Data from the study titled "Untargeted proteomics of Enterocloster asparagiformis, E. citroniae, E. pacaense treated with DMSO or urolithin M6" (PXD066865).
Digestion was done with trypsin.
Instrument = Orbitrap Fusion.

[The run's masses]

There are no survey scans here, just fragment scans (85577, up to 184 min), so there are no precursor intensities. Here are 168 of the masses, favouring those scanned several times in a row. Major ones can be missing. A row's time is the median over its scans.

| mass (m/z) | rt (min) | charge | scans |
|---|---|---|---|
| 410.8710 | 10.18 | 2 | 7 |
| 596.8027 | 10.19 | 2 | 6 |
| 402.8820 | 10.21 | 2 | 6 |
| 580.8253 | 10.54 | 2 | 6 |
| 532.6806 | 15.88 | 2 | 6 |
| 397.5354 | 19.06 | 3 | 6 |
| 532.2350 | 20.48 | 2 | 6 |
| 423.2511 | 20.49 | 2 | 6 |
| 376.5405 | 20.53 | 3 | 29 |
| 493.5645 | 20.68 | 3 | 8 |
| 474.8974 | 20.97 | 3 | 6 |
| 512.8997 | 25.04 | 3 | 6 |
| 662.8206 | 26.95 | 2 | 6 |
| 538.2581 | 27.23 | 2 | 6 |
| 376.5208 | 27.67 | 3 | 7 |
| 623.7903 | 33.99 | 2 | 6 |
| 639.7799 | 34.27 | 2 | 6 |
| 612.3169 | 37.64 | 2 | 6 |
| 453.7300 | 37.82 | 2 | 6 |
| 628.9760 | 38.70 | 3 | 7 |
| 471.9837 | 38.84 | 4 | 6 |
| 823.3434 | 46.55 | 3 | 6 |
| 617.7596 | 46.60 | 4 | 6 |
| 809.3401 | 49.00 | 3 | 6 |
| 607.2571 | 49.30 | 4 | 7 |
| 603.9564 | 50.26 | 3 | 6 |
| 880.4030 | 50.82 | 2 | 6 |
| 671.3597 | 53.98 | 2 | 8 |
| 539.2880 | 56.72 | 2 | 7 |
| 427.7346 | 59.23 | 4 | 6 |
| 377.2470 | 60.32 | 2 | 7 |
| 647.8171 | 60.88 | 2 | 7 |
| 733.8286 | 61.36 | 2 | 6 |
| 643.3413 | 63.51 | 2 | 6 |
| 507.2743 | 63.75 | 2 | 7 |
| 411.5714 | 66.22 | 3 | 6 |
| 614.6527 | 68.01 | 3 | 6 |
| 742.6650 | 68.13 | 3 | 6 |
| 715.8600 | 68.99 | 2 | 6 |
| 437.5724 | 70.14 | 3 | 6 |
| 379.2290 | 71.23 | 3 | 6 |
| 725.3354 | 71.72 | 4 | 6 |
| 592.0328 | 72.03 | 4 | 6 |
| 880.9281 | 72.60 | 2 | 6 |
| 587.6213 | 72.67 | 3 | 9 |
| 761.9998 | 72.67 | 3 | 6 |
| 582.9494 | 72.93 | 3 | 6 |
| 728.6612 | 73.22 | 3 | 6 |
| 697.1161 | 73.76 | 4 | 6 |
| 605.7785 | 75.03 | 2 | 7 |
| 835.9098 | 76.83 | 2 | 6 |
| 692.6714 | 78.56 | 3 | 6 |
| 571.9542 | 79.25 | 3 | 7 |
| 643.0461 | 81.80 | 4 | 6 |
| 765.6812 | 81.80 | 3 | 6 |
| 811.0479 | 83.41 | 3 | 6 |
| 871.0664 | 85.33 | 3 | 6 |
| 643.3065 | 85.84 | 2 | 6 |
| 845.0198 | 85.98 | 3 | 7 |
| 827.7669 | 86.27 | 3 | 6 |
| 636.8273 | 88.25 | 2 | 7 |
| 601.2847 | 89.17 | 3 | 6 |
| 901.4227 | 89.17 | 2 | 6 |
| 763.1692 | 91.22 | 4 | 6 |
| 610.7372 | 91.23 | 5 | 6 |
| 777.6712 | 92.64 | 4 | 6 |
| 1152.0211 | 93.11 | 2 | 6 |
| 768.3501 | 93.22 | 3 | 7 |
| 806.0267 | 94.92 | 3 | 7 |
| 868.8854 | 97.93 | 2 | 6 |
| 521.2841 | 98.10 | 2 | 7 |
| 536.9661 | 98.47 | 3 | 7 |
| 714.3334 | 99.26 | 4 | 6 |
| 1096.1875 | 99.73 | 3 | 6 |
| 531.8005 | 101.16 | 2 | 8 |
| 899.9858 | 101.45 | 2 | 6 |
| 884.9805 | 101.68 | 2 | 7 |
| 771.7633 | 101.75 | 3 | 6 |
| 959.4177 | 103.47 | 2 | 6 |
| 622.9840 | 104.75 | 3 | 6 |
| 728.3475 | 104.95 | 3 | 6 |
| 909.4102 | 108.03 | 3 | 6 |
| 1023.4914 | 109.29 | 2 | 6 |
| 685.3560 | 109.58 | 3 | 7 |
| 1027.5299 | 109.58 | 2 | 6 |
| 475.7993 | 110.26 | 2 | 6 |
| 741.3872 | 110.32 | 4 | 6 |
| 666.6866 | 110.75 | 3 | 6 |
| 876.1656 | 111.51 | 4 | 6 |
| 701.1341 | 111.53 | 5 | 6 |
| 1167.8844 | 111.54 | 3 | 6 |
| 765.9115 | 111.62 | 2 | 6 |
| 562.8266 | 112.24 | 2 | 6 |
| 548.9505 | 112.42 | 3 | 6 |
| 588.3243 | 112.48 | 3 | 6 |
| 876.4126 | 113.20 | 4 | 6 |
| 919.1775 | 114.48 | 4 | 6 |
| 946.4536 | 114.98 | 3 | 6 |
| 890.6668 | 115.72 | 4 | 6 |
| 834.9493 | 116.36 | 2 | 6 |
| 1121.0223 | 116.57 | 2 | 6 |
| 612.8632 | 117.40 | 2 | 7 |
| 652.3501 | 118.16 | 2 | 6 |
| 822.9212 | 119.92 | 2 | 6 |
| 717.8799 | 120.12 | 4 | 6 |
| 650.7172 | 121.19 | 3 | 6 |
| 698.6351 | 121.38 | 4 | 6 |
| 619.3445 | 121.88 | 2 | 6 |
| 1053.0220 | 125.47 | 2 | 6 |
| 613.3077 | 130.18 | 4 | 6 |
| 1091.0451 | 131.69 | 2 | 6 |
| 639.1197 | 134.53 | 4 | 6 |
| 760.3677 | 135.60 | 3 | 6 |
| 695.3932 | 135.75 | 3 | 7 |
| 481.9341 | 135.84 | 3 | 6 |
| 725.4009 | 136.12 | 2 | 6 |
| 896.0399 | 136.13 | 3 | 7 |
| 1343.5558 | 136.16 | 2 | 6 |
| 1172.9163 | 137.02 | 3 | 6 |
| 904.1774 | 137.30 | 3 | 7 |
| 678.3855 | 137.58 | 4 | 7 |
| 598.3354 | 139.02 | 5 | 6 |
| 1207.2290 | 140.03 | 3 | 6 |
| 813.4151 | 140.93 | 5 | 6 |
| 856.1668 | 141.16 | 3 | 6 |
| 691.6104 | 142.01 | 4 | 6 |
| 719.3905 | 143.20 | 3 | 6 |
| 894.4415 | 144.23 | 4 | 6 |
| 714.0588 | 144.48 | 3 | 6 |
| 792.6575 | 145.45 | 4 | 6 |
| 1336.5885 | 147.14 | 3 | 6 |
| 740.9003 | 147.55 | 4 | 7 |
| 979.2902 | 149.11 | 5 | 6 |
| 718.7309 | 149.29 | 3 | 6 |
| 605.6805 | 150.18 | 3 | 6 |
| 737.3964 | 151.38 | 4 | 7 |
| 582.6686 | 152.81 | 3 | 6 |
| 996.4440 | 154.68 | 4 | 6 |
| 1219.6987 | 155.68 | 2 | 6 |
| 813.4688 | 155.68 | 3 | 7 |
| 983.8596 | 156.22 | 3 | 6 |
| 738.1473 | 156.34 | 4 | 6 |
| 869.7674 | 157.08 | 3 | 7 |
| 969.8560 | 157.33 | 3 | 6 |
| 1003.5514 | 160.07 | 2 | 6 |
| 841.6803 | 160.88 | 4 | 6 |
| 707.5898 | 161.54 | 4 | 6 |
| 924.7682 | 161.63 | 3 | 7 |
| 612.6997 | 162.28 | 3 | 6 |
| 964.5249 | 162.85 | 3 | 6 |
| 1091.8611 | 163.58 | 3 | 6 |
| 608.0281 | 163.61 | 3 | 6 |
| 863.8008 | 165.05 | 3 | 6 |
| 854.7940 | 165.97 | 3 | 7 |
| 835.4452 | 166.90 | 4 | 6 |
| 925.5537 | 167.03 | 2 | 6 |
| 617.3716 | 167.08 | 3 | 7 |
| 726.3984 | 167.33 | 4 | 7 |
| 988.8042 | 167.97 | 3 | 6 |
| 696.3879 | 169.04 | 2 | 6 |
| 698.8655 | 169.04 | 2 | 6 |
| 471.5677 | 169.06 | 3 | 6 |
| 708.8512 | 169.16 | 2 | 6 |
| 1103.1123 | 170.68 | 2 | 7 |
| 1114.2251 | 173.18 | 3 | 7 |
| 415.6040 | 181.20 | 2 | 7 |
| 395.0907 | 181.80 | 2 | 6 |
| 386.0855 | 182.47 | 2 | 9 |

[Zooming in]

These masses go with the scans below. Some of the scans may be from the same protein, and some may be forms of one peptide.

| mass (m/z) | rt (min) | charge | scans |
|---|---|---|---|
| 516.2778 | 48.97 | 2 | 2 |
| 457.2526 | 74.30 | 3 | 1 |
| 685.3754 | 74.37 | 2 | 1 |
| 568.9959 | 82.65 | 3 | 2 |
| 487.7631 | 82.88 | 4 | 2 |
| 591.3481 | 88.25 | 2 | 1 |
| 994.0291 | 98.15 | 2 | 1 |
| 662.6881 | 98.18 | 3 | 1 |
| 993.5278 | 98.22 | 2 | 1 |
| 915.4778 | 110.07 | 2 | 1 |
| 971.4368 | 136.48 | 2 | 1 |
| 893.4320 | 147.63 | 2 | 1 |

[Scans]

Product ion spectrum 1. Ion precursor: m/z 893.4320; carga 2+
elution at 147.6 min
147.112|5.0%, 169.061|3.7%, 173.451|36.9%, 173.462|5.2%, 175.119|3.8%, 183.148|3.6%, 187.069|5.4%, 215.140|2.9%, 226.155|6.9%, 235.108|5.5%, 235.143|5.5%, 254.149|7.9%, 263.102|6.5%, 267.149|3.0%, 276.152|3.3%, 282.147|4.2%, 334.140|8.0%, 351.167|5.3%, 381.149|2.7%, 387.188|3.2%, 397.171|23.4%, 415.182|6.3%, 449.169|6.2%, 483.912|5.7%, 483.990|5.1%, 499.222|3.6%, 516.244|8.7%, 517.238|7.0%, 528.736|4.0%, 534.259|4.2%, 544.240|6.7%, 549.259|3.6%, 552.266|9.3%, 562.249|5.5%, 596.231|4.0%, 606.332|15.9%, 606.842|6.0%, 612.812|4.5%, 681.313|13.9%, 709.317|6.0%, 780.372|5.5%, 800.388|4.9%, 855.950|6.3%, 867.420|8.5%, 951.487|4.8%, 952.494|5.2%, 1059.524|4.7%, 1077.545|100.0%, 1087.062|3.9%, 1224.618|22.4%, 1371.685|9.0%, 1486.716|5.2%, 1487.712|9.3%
Sequence: EGIDFFPLSVEFEEK
Posterior probability: 0.99
Source protein: Polyribonucleotide nucleotidyltransferase (pnp, C0CZS2, [Clostridium] asparagiforme)
What each peak is: 1077.545 -> y9; 397.171 -> b4-18; 1224.618 -> y10; 681.313 -> y5; 1487.712 -> y12 isotope; 552.266 -> y4; 1371.685 -> y11; 867.420 -> y7; 544.240 -> b5-18; 263.102 -> int(DF); 415.182 -> b4; 709.317 -> b6; 562.249 -> b5; 235.108 -> int(DF-28); 780.372 -> y6; 187.069 -> b2; 1486.716 -> y12; 147.112 -> y1; 800.388 -> y13^2+; 1059.524 -> y9-18; 612.812 -> y10^2+; 282.147 -> b3-18; 534.259 -> y4-18; 169.061 -> b2-18; 276.152 -> y2; 387.188 -> y3-18

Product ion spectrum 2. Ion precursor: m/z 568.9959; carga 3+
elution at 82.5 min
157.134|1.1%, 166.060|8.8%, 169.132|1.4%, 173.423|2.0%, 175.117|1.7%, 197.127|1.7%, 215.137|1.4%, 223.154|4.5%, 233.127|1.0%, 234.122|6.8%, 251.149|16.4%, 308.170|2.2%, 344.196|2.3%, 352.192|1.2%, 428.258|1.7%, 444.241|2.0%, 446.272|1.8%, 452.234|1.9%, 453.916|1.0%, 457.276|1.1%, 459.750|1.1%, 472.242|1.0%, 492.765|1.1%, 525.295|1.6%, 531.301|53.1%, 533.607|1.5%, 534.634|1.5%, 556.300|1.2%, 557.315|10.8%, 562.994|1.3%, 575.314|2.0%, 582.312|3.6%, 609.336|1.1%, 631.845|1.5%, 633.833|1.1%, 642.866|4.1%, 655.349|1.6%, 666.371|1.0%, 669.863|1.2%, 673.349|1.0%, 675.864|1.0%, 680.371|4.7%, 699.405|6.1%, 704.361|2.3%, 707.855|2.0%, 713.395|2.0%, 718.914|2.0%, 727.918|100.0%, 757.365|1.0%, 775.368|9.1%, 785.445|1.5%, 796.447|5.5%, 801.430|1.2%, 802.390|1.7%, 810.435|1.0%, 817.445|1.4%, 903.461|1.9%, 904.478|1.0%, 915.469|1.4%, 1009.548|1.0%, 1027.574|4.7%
Sequence: IHGLTRPIIEEAISR
Posterior probability: 0.99
Source protein: Polyribonucleotide nucleotidyltransferase (pnp, C0CZS2, [Clostridium] asparagiforme)
What each peak is: 727.918 -> y13^2+; 531.301 -> y14^3+; 251.149 -> b2; 699.405 -> y12^2+; 796.447 -> y14^2+; 1027.574 -> y9; 223.154 -> a2; 642.866 -> y11^2+; 582.312 -> int(PIIEE); 704.361 -> y6; 308.170 -> b3; 718.914 -> y13-18^2+; 575.314 -> y5; 446.272 -> y4; 197.127 -> int(LT-18); 175.117 -> y1; 428.258 -> y4-18; 215.137 -> int(LT); 817.445 -> y7; 562.994 -> parent-18^3+

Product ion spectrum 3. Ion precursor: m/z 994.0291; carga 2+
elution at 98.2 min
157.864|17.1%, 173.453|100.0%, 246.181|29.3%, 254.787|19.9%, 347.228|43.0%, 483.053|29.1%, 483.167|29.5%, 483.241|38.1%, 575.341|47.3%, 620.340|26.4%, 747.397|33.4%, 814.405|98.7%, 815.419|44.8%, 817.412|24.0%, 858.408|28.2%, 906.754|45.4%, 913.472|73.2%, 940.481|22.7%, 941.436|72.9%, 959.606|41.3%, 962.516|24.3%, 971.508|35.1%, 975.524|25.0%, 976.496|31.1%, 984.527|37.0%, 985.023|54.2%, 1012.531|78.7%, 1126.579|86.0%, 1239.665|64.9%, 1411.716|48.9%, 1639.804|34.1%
Sequence: RVNTVEDVVNIGDEVTVK isolated at M+1
Posterior probability: 0.90
Source protein: Polyribonucleotide nucleotidyltransferase (pnp, C0CZS2, [Clostridium] asparagiforme)
What each peak is: 814.405 -> b7; 1126.579 -> b10; 1012.531 -> b9; 913.472 -> b8; 1239.665 -> b11; 985.023 -> parent-17^2+; 1411.716 -> b13; 575.341 -> y5; 347.228 -> y3; 984.527 -> parent-18^2+; 1639.804 -> b15; 747.397 -> y7; 246.181 -> y2; 620.340 -> b11^2+

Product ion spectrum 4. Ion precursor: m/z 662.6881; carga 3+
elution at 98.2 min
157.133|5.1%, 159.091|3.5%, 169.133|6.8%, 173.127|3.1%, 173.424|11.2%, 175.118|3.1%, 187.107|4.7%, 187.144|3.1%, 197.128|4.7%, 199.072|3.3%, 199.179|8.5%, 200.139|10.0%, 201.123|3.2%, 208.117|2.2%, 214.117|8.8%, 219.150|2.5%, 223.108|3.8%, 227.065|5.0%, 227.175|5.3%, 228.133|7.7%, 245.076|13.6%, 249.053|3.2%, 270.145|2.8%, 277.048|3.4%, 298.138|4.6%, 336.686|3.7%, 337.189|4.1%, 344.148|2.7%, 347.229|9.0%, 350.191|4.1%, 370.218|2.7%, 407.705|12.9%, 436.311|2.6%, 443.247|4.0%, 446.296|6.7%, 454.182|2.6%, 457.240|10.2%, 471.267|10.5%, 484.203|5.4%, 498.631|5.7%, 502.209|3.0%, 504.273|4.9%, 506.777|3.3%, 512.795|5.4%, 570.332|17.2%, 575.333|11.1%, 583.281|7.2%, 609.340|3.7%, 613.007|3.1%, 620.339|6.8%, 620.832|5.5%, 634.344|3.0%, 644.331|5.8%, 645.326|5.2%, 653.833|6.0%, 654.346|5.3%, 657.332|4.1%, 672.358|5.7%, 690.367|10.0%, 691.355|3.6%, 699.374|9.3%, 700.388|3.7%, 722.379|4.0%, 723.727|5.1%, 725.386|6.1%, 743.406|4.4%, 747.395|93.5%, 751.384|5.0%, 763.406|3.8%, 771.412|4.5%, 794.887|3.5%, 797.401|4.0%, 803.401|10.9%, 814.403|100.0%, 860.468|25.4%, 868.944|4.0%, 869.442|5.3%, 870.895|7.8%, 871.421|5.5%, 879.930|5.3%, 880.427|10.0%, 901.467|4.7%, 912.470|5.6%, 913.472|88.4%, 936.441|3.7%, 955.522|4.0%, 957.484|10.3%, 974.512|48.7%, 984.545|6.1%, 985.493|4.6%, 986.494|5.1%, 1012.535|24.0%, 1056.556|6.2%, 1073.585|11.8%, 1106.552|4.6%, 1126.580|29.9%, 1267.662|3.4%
Sequence: RVNTVEDVVNIGDEVTVK
Posterior probability: 0.99
Source protein: Polyribonucleotide nucleotidyltransferase (pnp, C0CZS2, [Clostridium] asparagiforme)
What each peak is: 814.403 -> b7; 747.395 -> y7; 913.472 -> b8; 974.512 -> y9; 1126.580 -> b10; 860.468 -> y8; 1012.535 -> b9; 570.332 -> b5; 245.076 -> int(ED); 407.705 -> b7^2+; 1073.585 -> y10; 575.333 -> y5; 471.267 -> b4; 957.484 -> y9-17; 457.240 -> b8^2+; 690.367 -> y6; 200.139 -> int(NI-28); 699.374 -> b6; 347.229 -> y3; 214.117 -> int(VN); 228.133 -> int(NI); 620.339 -> b11^2+; 446.296 -> y4; 1056.556 -> y10-17; 984.545 -> a9; 644.331 -> y12^2+; 672.358 -> y6-18; 227.065 -> int(ED-18); 350.191 -> b6^2+; 336.686 -> y6-18^2+; 506.777 -> b9^2+; 201.123 -> int(TV); 173.127 -> int(TV-28); 370.218 -> b3

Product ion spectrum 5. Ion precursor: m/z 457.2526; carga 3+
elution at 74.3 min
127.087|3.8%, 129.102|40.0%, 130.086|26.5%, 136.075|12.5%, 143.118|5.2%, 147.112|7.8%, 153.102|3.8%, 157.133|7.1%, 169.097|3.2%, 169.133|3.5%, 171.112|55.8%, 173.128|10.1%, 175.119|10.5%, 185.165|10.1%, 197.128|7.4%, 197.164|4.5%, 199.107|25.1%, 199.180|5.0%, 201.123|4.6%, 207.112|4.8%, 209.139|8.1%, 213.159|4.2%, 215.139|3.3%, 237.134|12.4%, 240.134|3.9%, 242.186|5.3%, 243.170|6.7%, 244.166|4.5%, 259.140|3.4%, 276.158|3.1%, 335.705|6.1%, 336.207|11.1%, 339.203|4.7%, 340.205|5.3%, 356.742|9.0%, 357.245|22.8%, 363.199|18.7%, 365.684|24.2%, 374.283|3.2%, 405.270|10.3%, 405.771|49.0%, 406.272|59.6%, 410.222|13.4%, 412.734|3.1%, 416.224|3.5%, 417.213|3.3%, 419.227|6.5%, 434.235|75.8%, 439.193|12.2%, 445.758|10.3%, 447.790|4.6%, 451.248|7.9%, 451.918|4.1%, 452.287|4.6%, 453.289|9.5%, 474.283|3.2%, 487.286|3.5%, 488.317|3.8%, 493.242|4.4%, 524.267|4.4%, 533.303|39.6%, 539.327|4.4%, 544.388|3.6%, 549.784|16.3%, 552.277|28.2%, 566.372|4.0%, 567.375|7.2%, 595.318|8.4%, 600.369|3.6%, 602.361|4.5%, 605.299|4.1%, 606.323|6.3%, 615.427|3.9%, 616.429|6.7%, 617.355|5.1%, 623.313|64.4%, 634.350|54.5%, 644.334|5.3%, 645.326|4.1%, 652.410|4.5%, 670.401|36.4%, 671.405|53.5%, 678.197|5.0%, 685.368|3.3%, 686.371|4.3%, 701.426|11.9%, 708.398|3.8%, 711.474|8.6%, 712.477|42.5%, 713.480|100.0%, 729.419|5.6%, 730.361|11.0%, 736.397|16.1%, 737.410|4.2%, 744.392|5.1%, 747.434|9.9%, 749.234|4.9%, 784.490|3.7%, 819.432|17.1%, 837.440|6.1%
Sequence: HVSDLALTVASTR
Posterior probability: 0.99
Source protein: Polyribonucleotide nucleotidyltransferase (pnp, C0CZS2, [Clostridium] asparagiforme)
What each peak is: 434.235 -> y4; 623.313 -> b6; 634.350 -> y6; 533.303 -> y5; 552.277 -> b5; 363.199 -> y3; 819.432 -> b8-18; 736.397 -> b7; 410.222 -> b8-18^2+; 237.134 -> b2; 439.193 -> b4; 175.119 -> y1; 747.434 -> y7; 595.318 -> a6; 209.139 -> a2; 451.248 -> parent-18^3+; 419.227 -> b8^2+; 837.440 -> b8; 729.419 -> y7-18; 605.299 -> b6-18; 708.398 -> a7; 416.224 -> y4-18; 259.140 -> y2-17; 417.213 -> y4-17

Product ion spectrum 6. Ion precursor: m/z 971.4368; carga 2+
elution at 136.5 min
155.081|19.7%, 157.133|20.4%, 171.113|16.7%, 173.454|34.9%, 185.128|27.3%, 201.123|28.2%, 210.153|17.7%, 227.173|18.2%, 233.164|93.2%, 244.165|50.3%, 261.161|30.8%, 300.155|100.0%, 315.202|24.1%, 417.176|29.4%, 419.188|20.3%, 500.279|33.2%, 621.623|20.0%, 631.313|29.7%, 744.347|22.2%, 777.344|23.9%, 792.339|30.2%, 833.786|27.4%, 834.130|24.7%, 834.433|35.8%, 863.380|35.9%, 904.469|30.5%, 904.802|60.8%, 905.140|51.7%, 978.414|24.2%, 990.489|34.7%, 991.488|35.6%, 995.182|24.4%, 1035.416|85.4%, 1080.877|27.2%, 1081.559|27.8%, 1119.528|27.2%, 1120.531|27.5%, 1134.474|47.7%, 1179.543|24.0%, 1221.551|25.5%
Sequence: not identified

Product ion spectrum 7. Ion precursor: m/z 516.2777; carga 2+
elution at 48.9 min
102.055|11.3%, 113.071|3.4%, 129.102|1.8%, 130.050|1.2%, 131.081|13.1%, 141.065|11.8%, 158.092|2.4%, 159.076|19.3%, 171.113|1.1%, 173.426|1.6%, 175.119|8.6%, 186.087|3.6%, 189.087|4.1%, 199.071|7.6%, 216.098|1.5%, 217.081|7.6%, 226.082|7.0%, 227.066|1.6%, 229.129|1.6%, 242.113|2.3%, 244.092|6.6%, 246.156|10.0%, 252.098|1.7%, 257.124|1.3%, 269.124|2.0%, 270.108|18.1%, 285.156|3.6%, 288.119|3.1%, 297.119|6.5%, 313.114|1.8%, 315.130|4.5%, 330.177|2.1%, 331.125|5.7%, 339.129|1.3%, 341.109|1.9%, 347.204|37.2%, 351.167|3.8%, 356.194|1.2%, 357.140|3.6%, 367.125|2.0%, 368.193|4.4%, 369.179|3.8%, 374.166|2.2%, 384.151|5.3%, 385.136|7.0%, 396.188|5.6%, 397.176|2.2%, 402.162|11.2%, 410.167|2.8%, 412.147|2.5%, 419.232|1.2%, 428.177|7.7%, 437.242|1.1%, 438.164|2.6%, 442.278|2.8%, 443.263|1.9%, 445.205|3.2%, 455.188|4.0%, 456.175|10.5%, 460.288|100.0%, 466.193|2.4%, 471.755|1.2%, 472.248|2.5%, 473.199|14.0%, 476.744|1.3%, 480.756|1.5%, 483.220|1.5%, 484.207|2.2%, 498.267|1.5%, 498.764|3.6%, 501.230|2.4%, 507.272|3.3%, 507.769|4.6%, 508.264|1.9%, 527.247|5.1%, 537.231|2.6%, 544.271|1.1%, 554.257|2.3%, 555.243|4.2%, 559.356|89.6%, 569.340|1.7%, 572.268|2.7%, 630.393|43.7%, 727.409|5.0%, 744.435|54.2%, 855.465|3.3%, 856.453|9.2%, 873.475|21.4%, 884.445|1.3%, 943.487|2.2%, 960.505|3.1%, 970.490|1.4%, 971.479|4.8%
Sequence: ASENAVLTAR
Posterior probability: 0.99
Source protein: Polyribonucleotide nucleotidyltransferase (pnp, C0CZS2, [Clostridium] asparagiforme)
What each peak is: 460.288 -> y4; 559.356 -> y5; 744.435 -> y7; 630.393 -> y6; 347.204 -> y3; 873.475 -> y8; 159.076 -> b2; 270.108 -> b3-18; 473.199 -> b5; 131.081 -> a2; 141.065 -> b2-18; 102.055 -> immonium E; 402.162 -> b4; 456.175 -> b5-17; 246.156 -> y2; 856.453 -> y8-17; 175.119 -> y1; 199.071 -> int(SE-18); 217.081 -> int(SE); 385.136 -> b4-17; 226.082 -> int(EN-18); 244.092 -> int(EN); 297.119 -> int(ENA-18); 331.125 -> int(SEN); 384.151 -> b4-18; 727.409 -> y7-17; 507.769 -> parent-17^2+; 315.130 -> int(ENA); 555.243 -> b6-17; 189.087 -> int(SE-28); 455.188 -> b5-18; 285.156 -> int(NAV); 186.087 -> int(NA); 855.465 -> y8-18; 507.272 -> parent-18^2+; 445.205 -> a5; 288.119 -> b3; 960.505 -> y9; 442.278 -> y4-18; 572.268 -> b6; 472.248 -> y9-17^2+; 158.092 -> y1-17; 554.257 -> b6-18; 374.166 -> a4; 943.487 -> y9-17; 330.177 -> y3-17; 443.263 -> y4-17; 313.114 -> int(SEN-18); 229.129 -> y2-17; 480.756 -> y9^2+; 216.098 -> int(EN-28); 471.755 -> y9-18^2+; 437.242 -> y8^2+; 171.113 -> int(AV); 544.271 -> a6

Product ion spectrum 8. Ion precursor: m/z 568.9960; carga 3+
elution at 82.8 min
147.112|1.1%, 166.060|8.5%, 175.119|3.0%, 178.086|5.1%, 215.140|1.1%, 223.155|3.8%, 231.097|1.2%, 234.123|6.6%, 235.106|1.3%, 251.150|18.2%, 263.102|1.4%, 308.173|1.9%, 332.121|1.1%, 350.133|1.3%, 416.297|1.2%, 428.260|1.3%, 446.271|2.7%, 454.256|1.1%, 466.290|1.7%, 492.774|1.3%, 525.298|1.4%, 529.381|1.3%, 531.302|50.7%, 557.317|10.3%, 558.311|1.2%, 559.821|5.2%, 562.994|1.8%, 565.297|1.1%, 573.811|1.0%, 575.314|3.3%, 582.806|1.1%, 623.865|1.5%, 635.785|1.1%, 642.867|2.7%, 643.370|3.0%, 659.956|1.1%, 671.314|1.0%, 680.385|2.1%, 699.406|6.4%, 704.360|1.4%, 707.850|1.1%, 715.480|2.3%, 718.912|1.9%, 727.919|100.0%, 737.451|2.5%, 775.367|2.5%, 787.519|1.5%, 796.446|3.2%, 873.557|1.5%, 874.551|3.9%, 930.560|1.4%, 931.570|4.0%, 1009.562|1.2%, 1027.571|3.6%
Same precursor as scan 2 and at about the same time. The peaks in common include that scan's y5, y6, y9, y11^2+, y12^2+, y13^2+, y14^2+ and y14^3+.
Sequence: IHGLTRPIIEEAISR
Posterior probability: 0.99
Source protein: Polyribonucleotide nucleotidyltransferase (pnp, C0CZS2, [Clostridium] asparagiforme)
What each peak is: 727.919 -> y13^2+; 531.302 -> y14^3+; 251.150 -> b2; 557.317 -> b10-17^2+; 699.406 -> y12^2+; 223.155 -> a2; 1027.571 -> y9; 575.314 -> y5; 796.446 -> y14^2+; 175.119 -> y1; 643.370 -> y11^2+ isotope; 642.867 -> y11^2+; 446.271 -> y4; 308.173 -> b3; 718.912 -> y13-18^2+; 562.994 -> parent-18^3+; 704.360 -> y6; 428.260 -> y4-18; 1009.562 -> y9-18; 215.140 -> int(LT)

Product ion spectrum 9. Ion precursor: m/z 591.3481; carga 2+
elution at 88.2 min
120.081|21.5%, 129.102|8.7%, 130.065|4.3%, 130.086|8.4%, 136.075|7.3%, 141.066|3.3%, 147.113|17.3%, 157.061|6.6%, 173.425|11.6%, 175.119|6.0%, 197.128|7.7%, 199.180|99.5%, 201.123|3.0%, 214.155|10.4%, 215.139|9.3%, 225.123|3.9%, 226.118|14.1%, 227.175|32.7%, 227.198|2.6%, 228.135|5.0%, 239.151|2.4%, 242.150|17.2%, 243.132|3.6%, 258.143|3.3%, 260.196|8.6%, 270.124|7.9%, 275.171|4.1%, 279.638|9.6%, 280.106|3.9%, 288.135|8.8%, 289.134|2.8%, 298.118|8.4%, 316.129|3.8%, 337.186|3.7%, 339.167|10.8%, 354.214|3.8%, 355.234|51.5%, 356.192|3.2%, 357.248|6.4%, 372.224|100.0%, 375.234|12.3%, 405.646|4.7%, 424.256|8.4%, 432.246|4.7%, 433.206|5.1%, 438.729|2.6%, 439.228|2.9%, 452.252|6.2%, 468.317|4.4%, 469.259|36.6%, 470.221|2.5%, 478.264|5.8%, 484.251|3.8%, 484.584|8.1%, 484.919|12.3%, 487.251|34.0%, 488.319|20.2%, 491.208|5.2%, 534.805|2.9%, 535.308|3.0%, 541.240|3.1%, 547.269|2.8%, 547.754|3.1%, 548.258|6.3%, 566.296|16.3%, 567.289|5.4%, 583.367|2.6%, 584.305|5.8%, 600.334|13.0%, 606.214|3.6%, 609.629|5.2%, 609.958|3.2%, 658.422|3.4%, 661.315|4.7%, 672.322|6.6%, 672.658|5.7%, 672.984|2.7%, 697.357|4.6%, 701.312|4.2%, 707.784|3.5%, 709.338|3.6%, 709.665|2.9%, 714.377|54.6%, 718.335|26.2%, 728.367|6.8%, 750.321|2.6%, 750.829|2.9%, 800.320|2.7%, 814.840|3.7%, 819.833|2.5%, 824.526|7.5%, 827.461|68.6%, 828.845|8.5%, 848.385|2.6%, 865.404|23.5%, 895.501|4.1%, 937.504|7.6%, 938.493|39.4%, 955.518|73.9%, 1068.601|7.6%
Sequence: IIQINIDPQK
Posterior probability: 0.99
Source protein: Polyribonucleotide nucleotidyltransferase (pnp, C0CZS2, [Clostridium] asparagiforme)
What each peak is: 372.224 -> y3; 199.180 -> a2; 955.518 -> y8; 827.461 -> y7; 714.377 -> y6; 355.234 -> b3; 938.493 -> y8-17; 469.259 -> y8-18^2+; 487.251 -> y4; 227.175 -> b2; 147.113 -> y1; 242.150 -> int(IQ); 226.118 -> int(PQ); 600.334 -> y5; 214.155 -> int(IQ-28); 129.102 -> y1-18; 130.086 -> y1-17; 937.504 -> y8-18; 1068.601 -> y9; 478.264 -> y8^2+; 228.135 -> int(IN); 697.357 -> y6-17; 468.317 -> b4; 275.171 -> y2; 354.214 -> y3-18; 258.143 -> y2-17; 356.192 -> int(QIN); 535.308 -> y9^2+ isotope; 534.805 -> y9^2+; 470.221 -> y4-17

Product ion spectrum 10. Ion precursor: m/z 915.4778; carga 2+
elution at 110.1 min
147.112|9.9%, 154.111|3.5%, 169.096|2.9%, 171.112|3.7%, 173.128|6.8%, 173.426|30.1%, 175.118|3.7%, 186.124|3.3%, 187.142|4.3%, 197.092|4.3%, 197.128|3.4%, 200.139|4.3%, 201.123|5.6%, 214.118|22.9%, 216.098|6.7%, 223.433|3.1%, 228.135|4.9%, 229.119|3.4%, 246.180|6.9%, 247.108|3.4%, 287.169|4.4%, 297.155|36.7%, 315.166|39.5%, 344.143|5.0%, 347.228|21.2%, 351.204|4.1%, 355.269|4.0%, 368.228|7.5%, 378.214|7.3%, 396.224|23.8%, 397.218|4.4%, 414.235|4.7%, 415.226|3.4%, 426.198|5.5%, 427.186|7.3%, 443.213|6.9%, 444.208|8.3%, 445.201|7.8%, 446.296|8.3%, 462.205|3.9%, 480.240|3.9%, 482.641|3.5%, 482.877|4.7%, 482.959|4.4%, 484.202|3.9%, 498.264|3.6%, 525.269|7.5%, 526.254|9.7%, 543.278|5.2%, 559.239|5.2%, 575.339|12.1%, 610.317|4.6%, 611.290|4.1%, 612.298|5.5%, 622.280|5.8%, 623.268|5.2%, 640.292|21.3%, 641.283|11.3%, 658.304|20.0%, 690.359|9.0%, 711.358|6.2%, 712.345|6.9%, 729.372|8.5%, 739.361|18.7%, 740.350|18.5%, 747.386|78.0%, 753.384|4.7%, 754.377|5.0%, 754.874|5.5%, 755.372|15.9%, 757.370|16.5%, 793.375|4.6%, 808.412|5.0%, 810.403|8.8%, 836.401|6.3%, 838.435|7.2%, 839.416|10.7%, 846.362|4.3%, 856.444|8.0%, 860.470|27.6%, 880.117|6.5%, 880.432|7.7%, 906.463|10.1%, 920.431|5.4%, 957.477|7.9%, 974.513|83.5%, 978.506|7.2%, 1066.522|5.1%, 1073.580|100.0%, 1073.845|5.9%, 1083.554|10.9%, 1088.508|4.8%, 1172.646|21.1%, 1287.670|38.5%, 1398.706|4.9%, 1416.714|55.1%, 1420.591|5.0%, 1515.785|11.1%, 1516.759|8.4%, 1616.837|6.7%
Against scan 4, the neutral mass is about 156.10 Da lighter. The peaks in common include that scan's y3, y4, y5, y6, y7, y8, y9 and y10. Shifted by that mass: scan 4's b3 to 214.118 (b2 here), b4 to 315.166 (b3 here), b5 to 414.235 (b4 here), b6 to 543.278 (b5 here), b7 to 658.304 (b6 here).
Sequence: VNTVEDVVNIGDEVTVK
Posterior probability: 0.99
Source protein: Polyribonucleotide nucleotidyltransferase (pnp, C0CZS2, [Clostridium] asparagiforme)
What each peak is: 1073.580 -> y10; 974.513 -> y9; 747.386 -> y7; 1416.714 -> y13; 315.166 -> b3; 1287.670 -> y12; 297.155 -> b3-18; 860.470 -> y8; 396.224 -> b4-18; 214.118 -> b2; 640.292 -> b6-18; 347.228 -> y3; 1172.646 -> y11; 658.304 -> b6; 739.361 -> b7-18; 740.350 -> b7-17; 757.370 -> b7; 575.339 -> y5; 641.283 -> b6-17; 1515.785 -> y14; 1083.554 -> b10; 839.416 -> b8-17; 906.463 -> parent-18^2+; 147.112 -> y1; 526.254 -> b5-17; 690.359 -> y6; 729.372 -> y7-18; 446.296 -> y4; 444.208 -> int(NTVE); 856.444 -> b8; 957.477 -> y9-17; 525.269 -> b5-18; 838.435 -> b8-18; 443.213 -> int(VEDV); 246.180 -> y2; 173.128 -> int(TV-28); 1616.837 -> y15; 216.098 -> int(NT); 201.123 -> int(TV); 543.278 -> b5; 344.143 -> int(VED); 1398.706 -> y13-18; 228.135 -> int(NI); 414.235 -> b4; 287.169 -> a3; 197.092 -> b2-17; 200.139 -> int(NI-28); 171.112 -> int(IG); 229.119 -> int(VE); 186.124 -> a2

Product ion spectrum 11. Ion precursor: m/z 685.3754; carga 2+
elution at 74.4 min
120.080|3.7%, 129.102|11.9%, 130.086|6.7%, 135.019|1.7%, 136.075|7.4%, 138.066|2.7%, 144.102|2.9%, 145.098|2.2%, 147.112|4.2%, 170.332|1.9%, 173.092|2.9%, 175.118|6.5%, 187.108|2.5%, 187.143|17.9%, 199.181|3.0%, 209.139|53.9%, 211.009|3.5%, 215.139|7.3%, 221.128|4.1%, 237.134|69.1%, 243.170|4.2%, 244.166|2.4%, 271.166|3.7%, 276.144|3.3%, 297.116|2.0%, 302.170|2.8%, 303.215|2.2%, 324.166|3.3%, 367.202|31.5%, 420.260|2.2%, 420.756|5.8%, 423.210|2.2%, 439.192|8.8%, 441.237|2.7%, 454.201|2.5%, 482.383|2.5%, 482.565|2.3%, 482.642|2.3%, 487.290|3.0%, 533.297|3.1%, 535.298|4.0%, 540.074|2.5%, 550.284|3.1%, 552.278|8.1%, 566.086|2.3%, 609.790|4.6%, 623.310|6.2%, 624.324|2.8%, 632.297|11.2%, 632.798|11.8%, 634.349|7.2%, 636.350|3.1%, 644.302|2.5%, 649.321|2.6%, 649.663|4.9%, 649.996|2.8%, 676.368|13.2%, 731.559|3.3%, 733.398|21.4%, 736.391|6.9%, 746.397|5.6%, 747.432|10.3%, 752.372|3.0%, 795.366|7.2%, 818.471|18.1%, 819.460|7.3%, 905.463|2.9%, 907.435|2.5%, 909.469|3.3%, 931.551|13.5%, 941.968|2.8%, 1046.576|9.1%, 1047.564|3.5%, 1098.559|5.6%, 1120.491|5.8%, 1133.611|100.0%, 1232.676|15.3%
The same neutral mass as scan 5, in a different charge state and at about the same time. Recurring here: scan 5's b4, b5, b6, b7, y1, y5, y6 and y7.
Sequence: HVSDLALTVASTR
Posterior probability: 0.99
Source protein: Polyribonucleotide nucleotidyltransferase (pnp, C0CZS2, [Clostridium] asparagiforme)
What each peak is: 1133.611 -> y11; 237.134 -> b2; 209.139 -> a2; 818.471 -> y8; 187.143 -> int(LT-28); 1232.676 -> y12; 931.551 -> y9; 676.368 -> parent-18^2+; 747.432 -> y7; 1046.576 -> y10; 439.192 -> b4; 552.278 -> b5; 215.139 -> int(LT); 634.349 -> y6; 736.391 -> b7; 175.118 -> y1; 623.310 -> b6; 324.166 -> b3; 533.297 -> y5; 187.108 -> int(VS)

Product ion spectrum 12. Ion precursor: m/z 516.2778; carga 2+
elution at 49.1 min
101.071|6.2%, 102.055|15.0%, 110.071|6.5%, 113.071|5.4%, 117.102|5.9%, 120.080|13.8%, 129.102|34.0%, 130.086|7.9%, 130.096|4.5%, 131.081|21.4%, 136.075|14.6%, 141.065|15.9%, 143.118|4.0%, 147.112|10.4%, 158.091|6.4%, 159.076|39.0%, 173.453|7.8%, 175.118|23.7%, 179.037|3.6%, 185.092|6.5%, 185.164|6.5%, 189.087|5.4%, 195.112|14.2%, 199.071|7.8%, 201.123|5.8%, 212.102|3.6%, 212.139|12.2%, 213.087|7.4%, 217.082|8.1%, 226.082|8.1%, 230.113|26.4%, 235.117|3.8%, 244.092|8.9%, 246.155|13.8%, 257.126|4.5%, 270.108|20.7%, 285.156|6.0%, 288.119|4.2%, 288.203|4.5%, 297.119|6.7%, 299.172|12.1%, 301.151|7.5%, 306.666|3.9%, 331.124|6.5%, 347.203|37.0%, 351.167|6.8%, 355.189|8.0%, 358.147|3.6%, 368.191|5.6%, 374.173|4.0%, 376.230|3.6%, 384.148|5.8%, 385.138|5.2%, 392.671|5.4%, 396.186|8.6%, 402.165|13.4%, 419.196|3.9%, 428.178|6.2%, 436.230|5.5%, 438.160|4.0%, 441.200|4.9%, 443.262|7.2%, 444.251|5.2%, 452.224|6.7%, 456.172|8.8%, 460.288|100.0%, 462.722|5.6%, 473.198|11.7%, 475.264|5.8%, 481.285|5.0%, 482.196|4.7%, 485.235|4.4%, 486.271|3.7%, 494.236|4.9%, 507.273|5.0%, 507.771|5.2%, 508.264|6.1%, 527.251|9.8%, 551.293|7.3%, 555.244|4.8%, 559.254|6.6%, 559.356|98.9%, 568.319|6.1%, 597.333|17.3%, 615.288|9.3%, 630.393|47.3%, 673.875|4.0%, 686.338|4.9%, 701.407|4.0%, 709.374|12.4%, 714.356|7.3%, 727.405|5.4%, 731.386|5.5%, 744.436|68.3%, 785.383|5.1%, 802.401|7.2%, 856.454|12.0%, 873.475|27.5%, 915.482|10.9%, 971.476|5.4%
Same precursor as scan 7 and at about the same time. The peaks in common include that scan's y1, y2, y3, y4, y5, y6, y7 and y8.
Sequence: ASENAVLTAR
Posterior probability: 0.99
Source protein: Polyribonucleotide nucleotidyltransferase (pnp, C0CZS2, [Clostridium] asparagiforme)
What each peak is: 460.288 -> y4; 559.356 -> y5; 744.436 -> y7; 630.393 -> y6; 159.076 -> b2; 347.203 -> y3; 873.475 -> y8; 175.118 -> y1; 131.081 -> a2; 270.108 -> b3-18; 141.065 -> b2-18; 102.055 -> immonium E; 246.155 -> y2; 402.165 -> b4; 856.454 -> y8-17; 473.198 -> b5; 244.092 -> int(EN); 456.172 -> b5-17; 226.082 -> int(EN-18); 217.082 -> int(SE); 199.071 -> int(SE-18); 443.262 -> y4-17; 331.124 -> int(SEN); 158.091 -> y1-17; 285.156 -> int(NAV); 384.148 -> b4-18; 189.087 -> int(SE-28); 727.405 -> y7-17; 385.138 -> b4-17; 507.771 -> parent-18^2+ isotope; 507.273 -> parent-18^2+; 555.244 -> b6-17; 288.119 -> b3

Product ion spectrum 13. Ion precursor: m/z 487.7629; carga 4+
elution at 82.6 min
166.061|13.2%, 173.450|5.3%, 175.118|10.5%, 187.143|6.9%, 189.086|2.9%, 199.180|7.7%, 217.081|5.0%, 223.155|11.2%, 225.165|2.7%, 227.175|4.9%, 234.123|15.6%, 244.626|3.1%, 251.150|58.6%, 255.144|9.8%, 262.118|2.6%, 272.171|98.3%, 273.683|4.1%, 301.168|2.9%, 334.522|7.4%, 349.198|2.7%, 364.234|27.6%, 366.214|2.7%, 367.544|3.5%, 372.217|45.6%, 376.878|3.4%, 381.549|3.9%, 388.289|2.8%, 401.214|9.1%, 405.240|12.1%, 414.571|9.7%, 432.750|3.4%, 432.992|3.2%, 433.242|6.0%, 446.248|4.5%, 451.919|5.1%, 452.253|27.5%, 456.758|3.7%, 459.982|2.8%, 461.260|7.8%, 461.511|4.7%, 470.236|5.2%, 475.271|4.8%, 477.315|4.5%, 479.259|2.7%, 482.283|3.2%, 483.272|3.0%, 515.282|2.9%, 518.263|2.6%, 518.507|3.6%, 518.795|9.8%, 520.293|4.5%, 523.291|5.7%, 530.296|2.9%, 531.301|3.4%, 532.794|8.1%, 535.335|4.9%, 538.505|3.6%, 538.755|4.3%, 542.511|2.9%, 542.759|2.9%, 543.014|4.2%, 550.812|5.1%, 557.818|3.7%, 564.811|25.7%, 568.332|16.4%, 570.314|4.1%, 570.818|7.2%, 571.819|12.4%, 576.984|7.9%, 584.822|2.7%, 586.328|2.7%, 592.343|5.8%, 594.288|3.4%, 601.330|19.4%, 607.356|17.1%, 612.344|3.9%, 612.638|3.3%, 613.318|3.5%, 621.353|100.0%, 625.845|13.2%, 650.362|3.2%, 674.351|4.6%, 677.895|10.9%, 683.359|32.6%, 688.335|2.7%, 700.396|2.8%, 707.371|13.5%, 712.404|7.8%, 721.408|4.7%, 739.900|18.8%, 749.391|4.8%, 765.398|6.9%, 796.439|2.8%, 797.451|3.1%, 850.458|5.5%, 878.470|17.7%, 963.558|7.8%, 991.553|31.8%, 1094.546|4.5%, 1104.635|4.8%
Sequence: none found

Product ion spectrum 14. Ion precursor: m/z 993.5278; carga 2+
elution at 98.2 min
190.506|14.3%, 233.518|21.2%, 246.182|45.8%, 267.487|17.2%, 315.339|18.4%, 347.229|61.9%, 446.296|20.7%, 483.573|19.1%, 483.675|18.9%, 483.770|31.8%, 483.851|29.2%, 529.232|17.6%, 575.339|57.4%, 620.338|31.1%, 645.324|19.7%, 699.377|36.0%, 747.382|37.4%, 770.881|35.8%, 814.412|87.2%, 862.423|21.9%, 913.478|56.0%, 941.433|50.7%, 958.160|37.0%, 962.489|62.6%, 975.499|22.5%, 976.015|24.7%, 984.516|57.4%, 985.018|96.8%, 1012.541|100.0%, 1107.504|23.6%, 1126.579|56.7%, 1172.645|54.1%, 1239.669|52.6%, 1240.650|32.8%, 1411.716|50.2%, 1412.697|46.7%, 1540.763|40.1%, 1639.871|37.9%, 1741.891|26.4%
Same neutral mass as scan 4, in a different charge state and at about the same time. Recurring here: that scan's b8, b9, b10, b11^2+, y3, y4, y5 and y7.
Sequence: RVNTVEDVVNIGDEVTVK
Posterior probability: 0.99
Source protein: Polyribonucleotide nucleotidyltransferase (pnp, C0CZS2, [Clostridium] asparagiforme)
What each peak is: 1012.541 -> b9; 985.018 -> parent-17^2+; 814.412 -> b7; 347.229 -> y3; 575.339 -> y5; 984.516 -> parent-18^2+; 1126.579 -> b10; 913.478 -> b8; 1172.645 -> y11; 1239.669 -> b11; 1411.716 -> b13; 246.182 -> y2; 1540.763 -> b14; 747.382 -> y7; 699.377 -> b6; 770.881 -> b14^2+; 620.338 -> b11^2+; 862.423 -> b16-17^2+; 446.296 -> y4

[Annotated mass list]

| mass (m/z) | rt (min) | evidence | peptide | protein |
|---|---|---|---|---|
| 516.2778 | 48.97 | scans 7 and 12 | ASENAVLTAR | pnp |
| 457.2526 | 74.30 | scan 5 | HVSDLALTVASTR | pnp |
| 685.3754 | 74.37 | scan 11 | HVSDLALTVASTR | pnp |
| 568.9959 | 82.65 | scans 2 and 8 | IHGLTRPIIEEAISR | pnp |
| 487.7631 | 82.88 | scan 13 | unknown | - |
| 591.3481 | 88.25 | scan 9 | IIQINIDPQK | pnp |
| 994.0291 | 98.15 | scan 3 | RVNTVEDVVNIGDEVTVK isolated at M+1 | pnp |
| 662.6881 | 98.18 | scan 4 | RVNTVEDVVNIGDEVTVK | pnp |
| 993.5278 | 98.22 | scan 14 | RVNTVEDVVNIGDEVTVK | pnp |
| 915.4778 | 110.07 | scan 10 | VNTVEDVVNIGDEVTVK | pnp |
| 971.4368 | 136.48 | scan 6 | unknown | - |
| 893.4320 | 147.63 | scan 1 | EGIDFFPLSVEFEEK | pnp |

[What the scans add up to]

- Scans 1, 2, 3, 4, 5, 7, 8, 9, 10, 11, 12 and 14: 7 peptides of Polyribonucleotide nucleotidyltransferase (pnp, C0CZS2, [Clostridium] asparagiforme). These scans cover residues 50-64, 82-91, 169-181, 511-525, 556-565 and 659-676 of its 702 residues.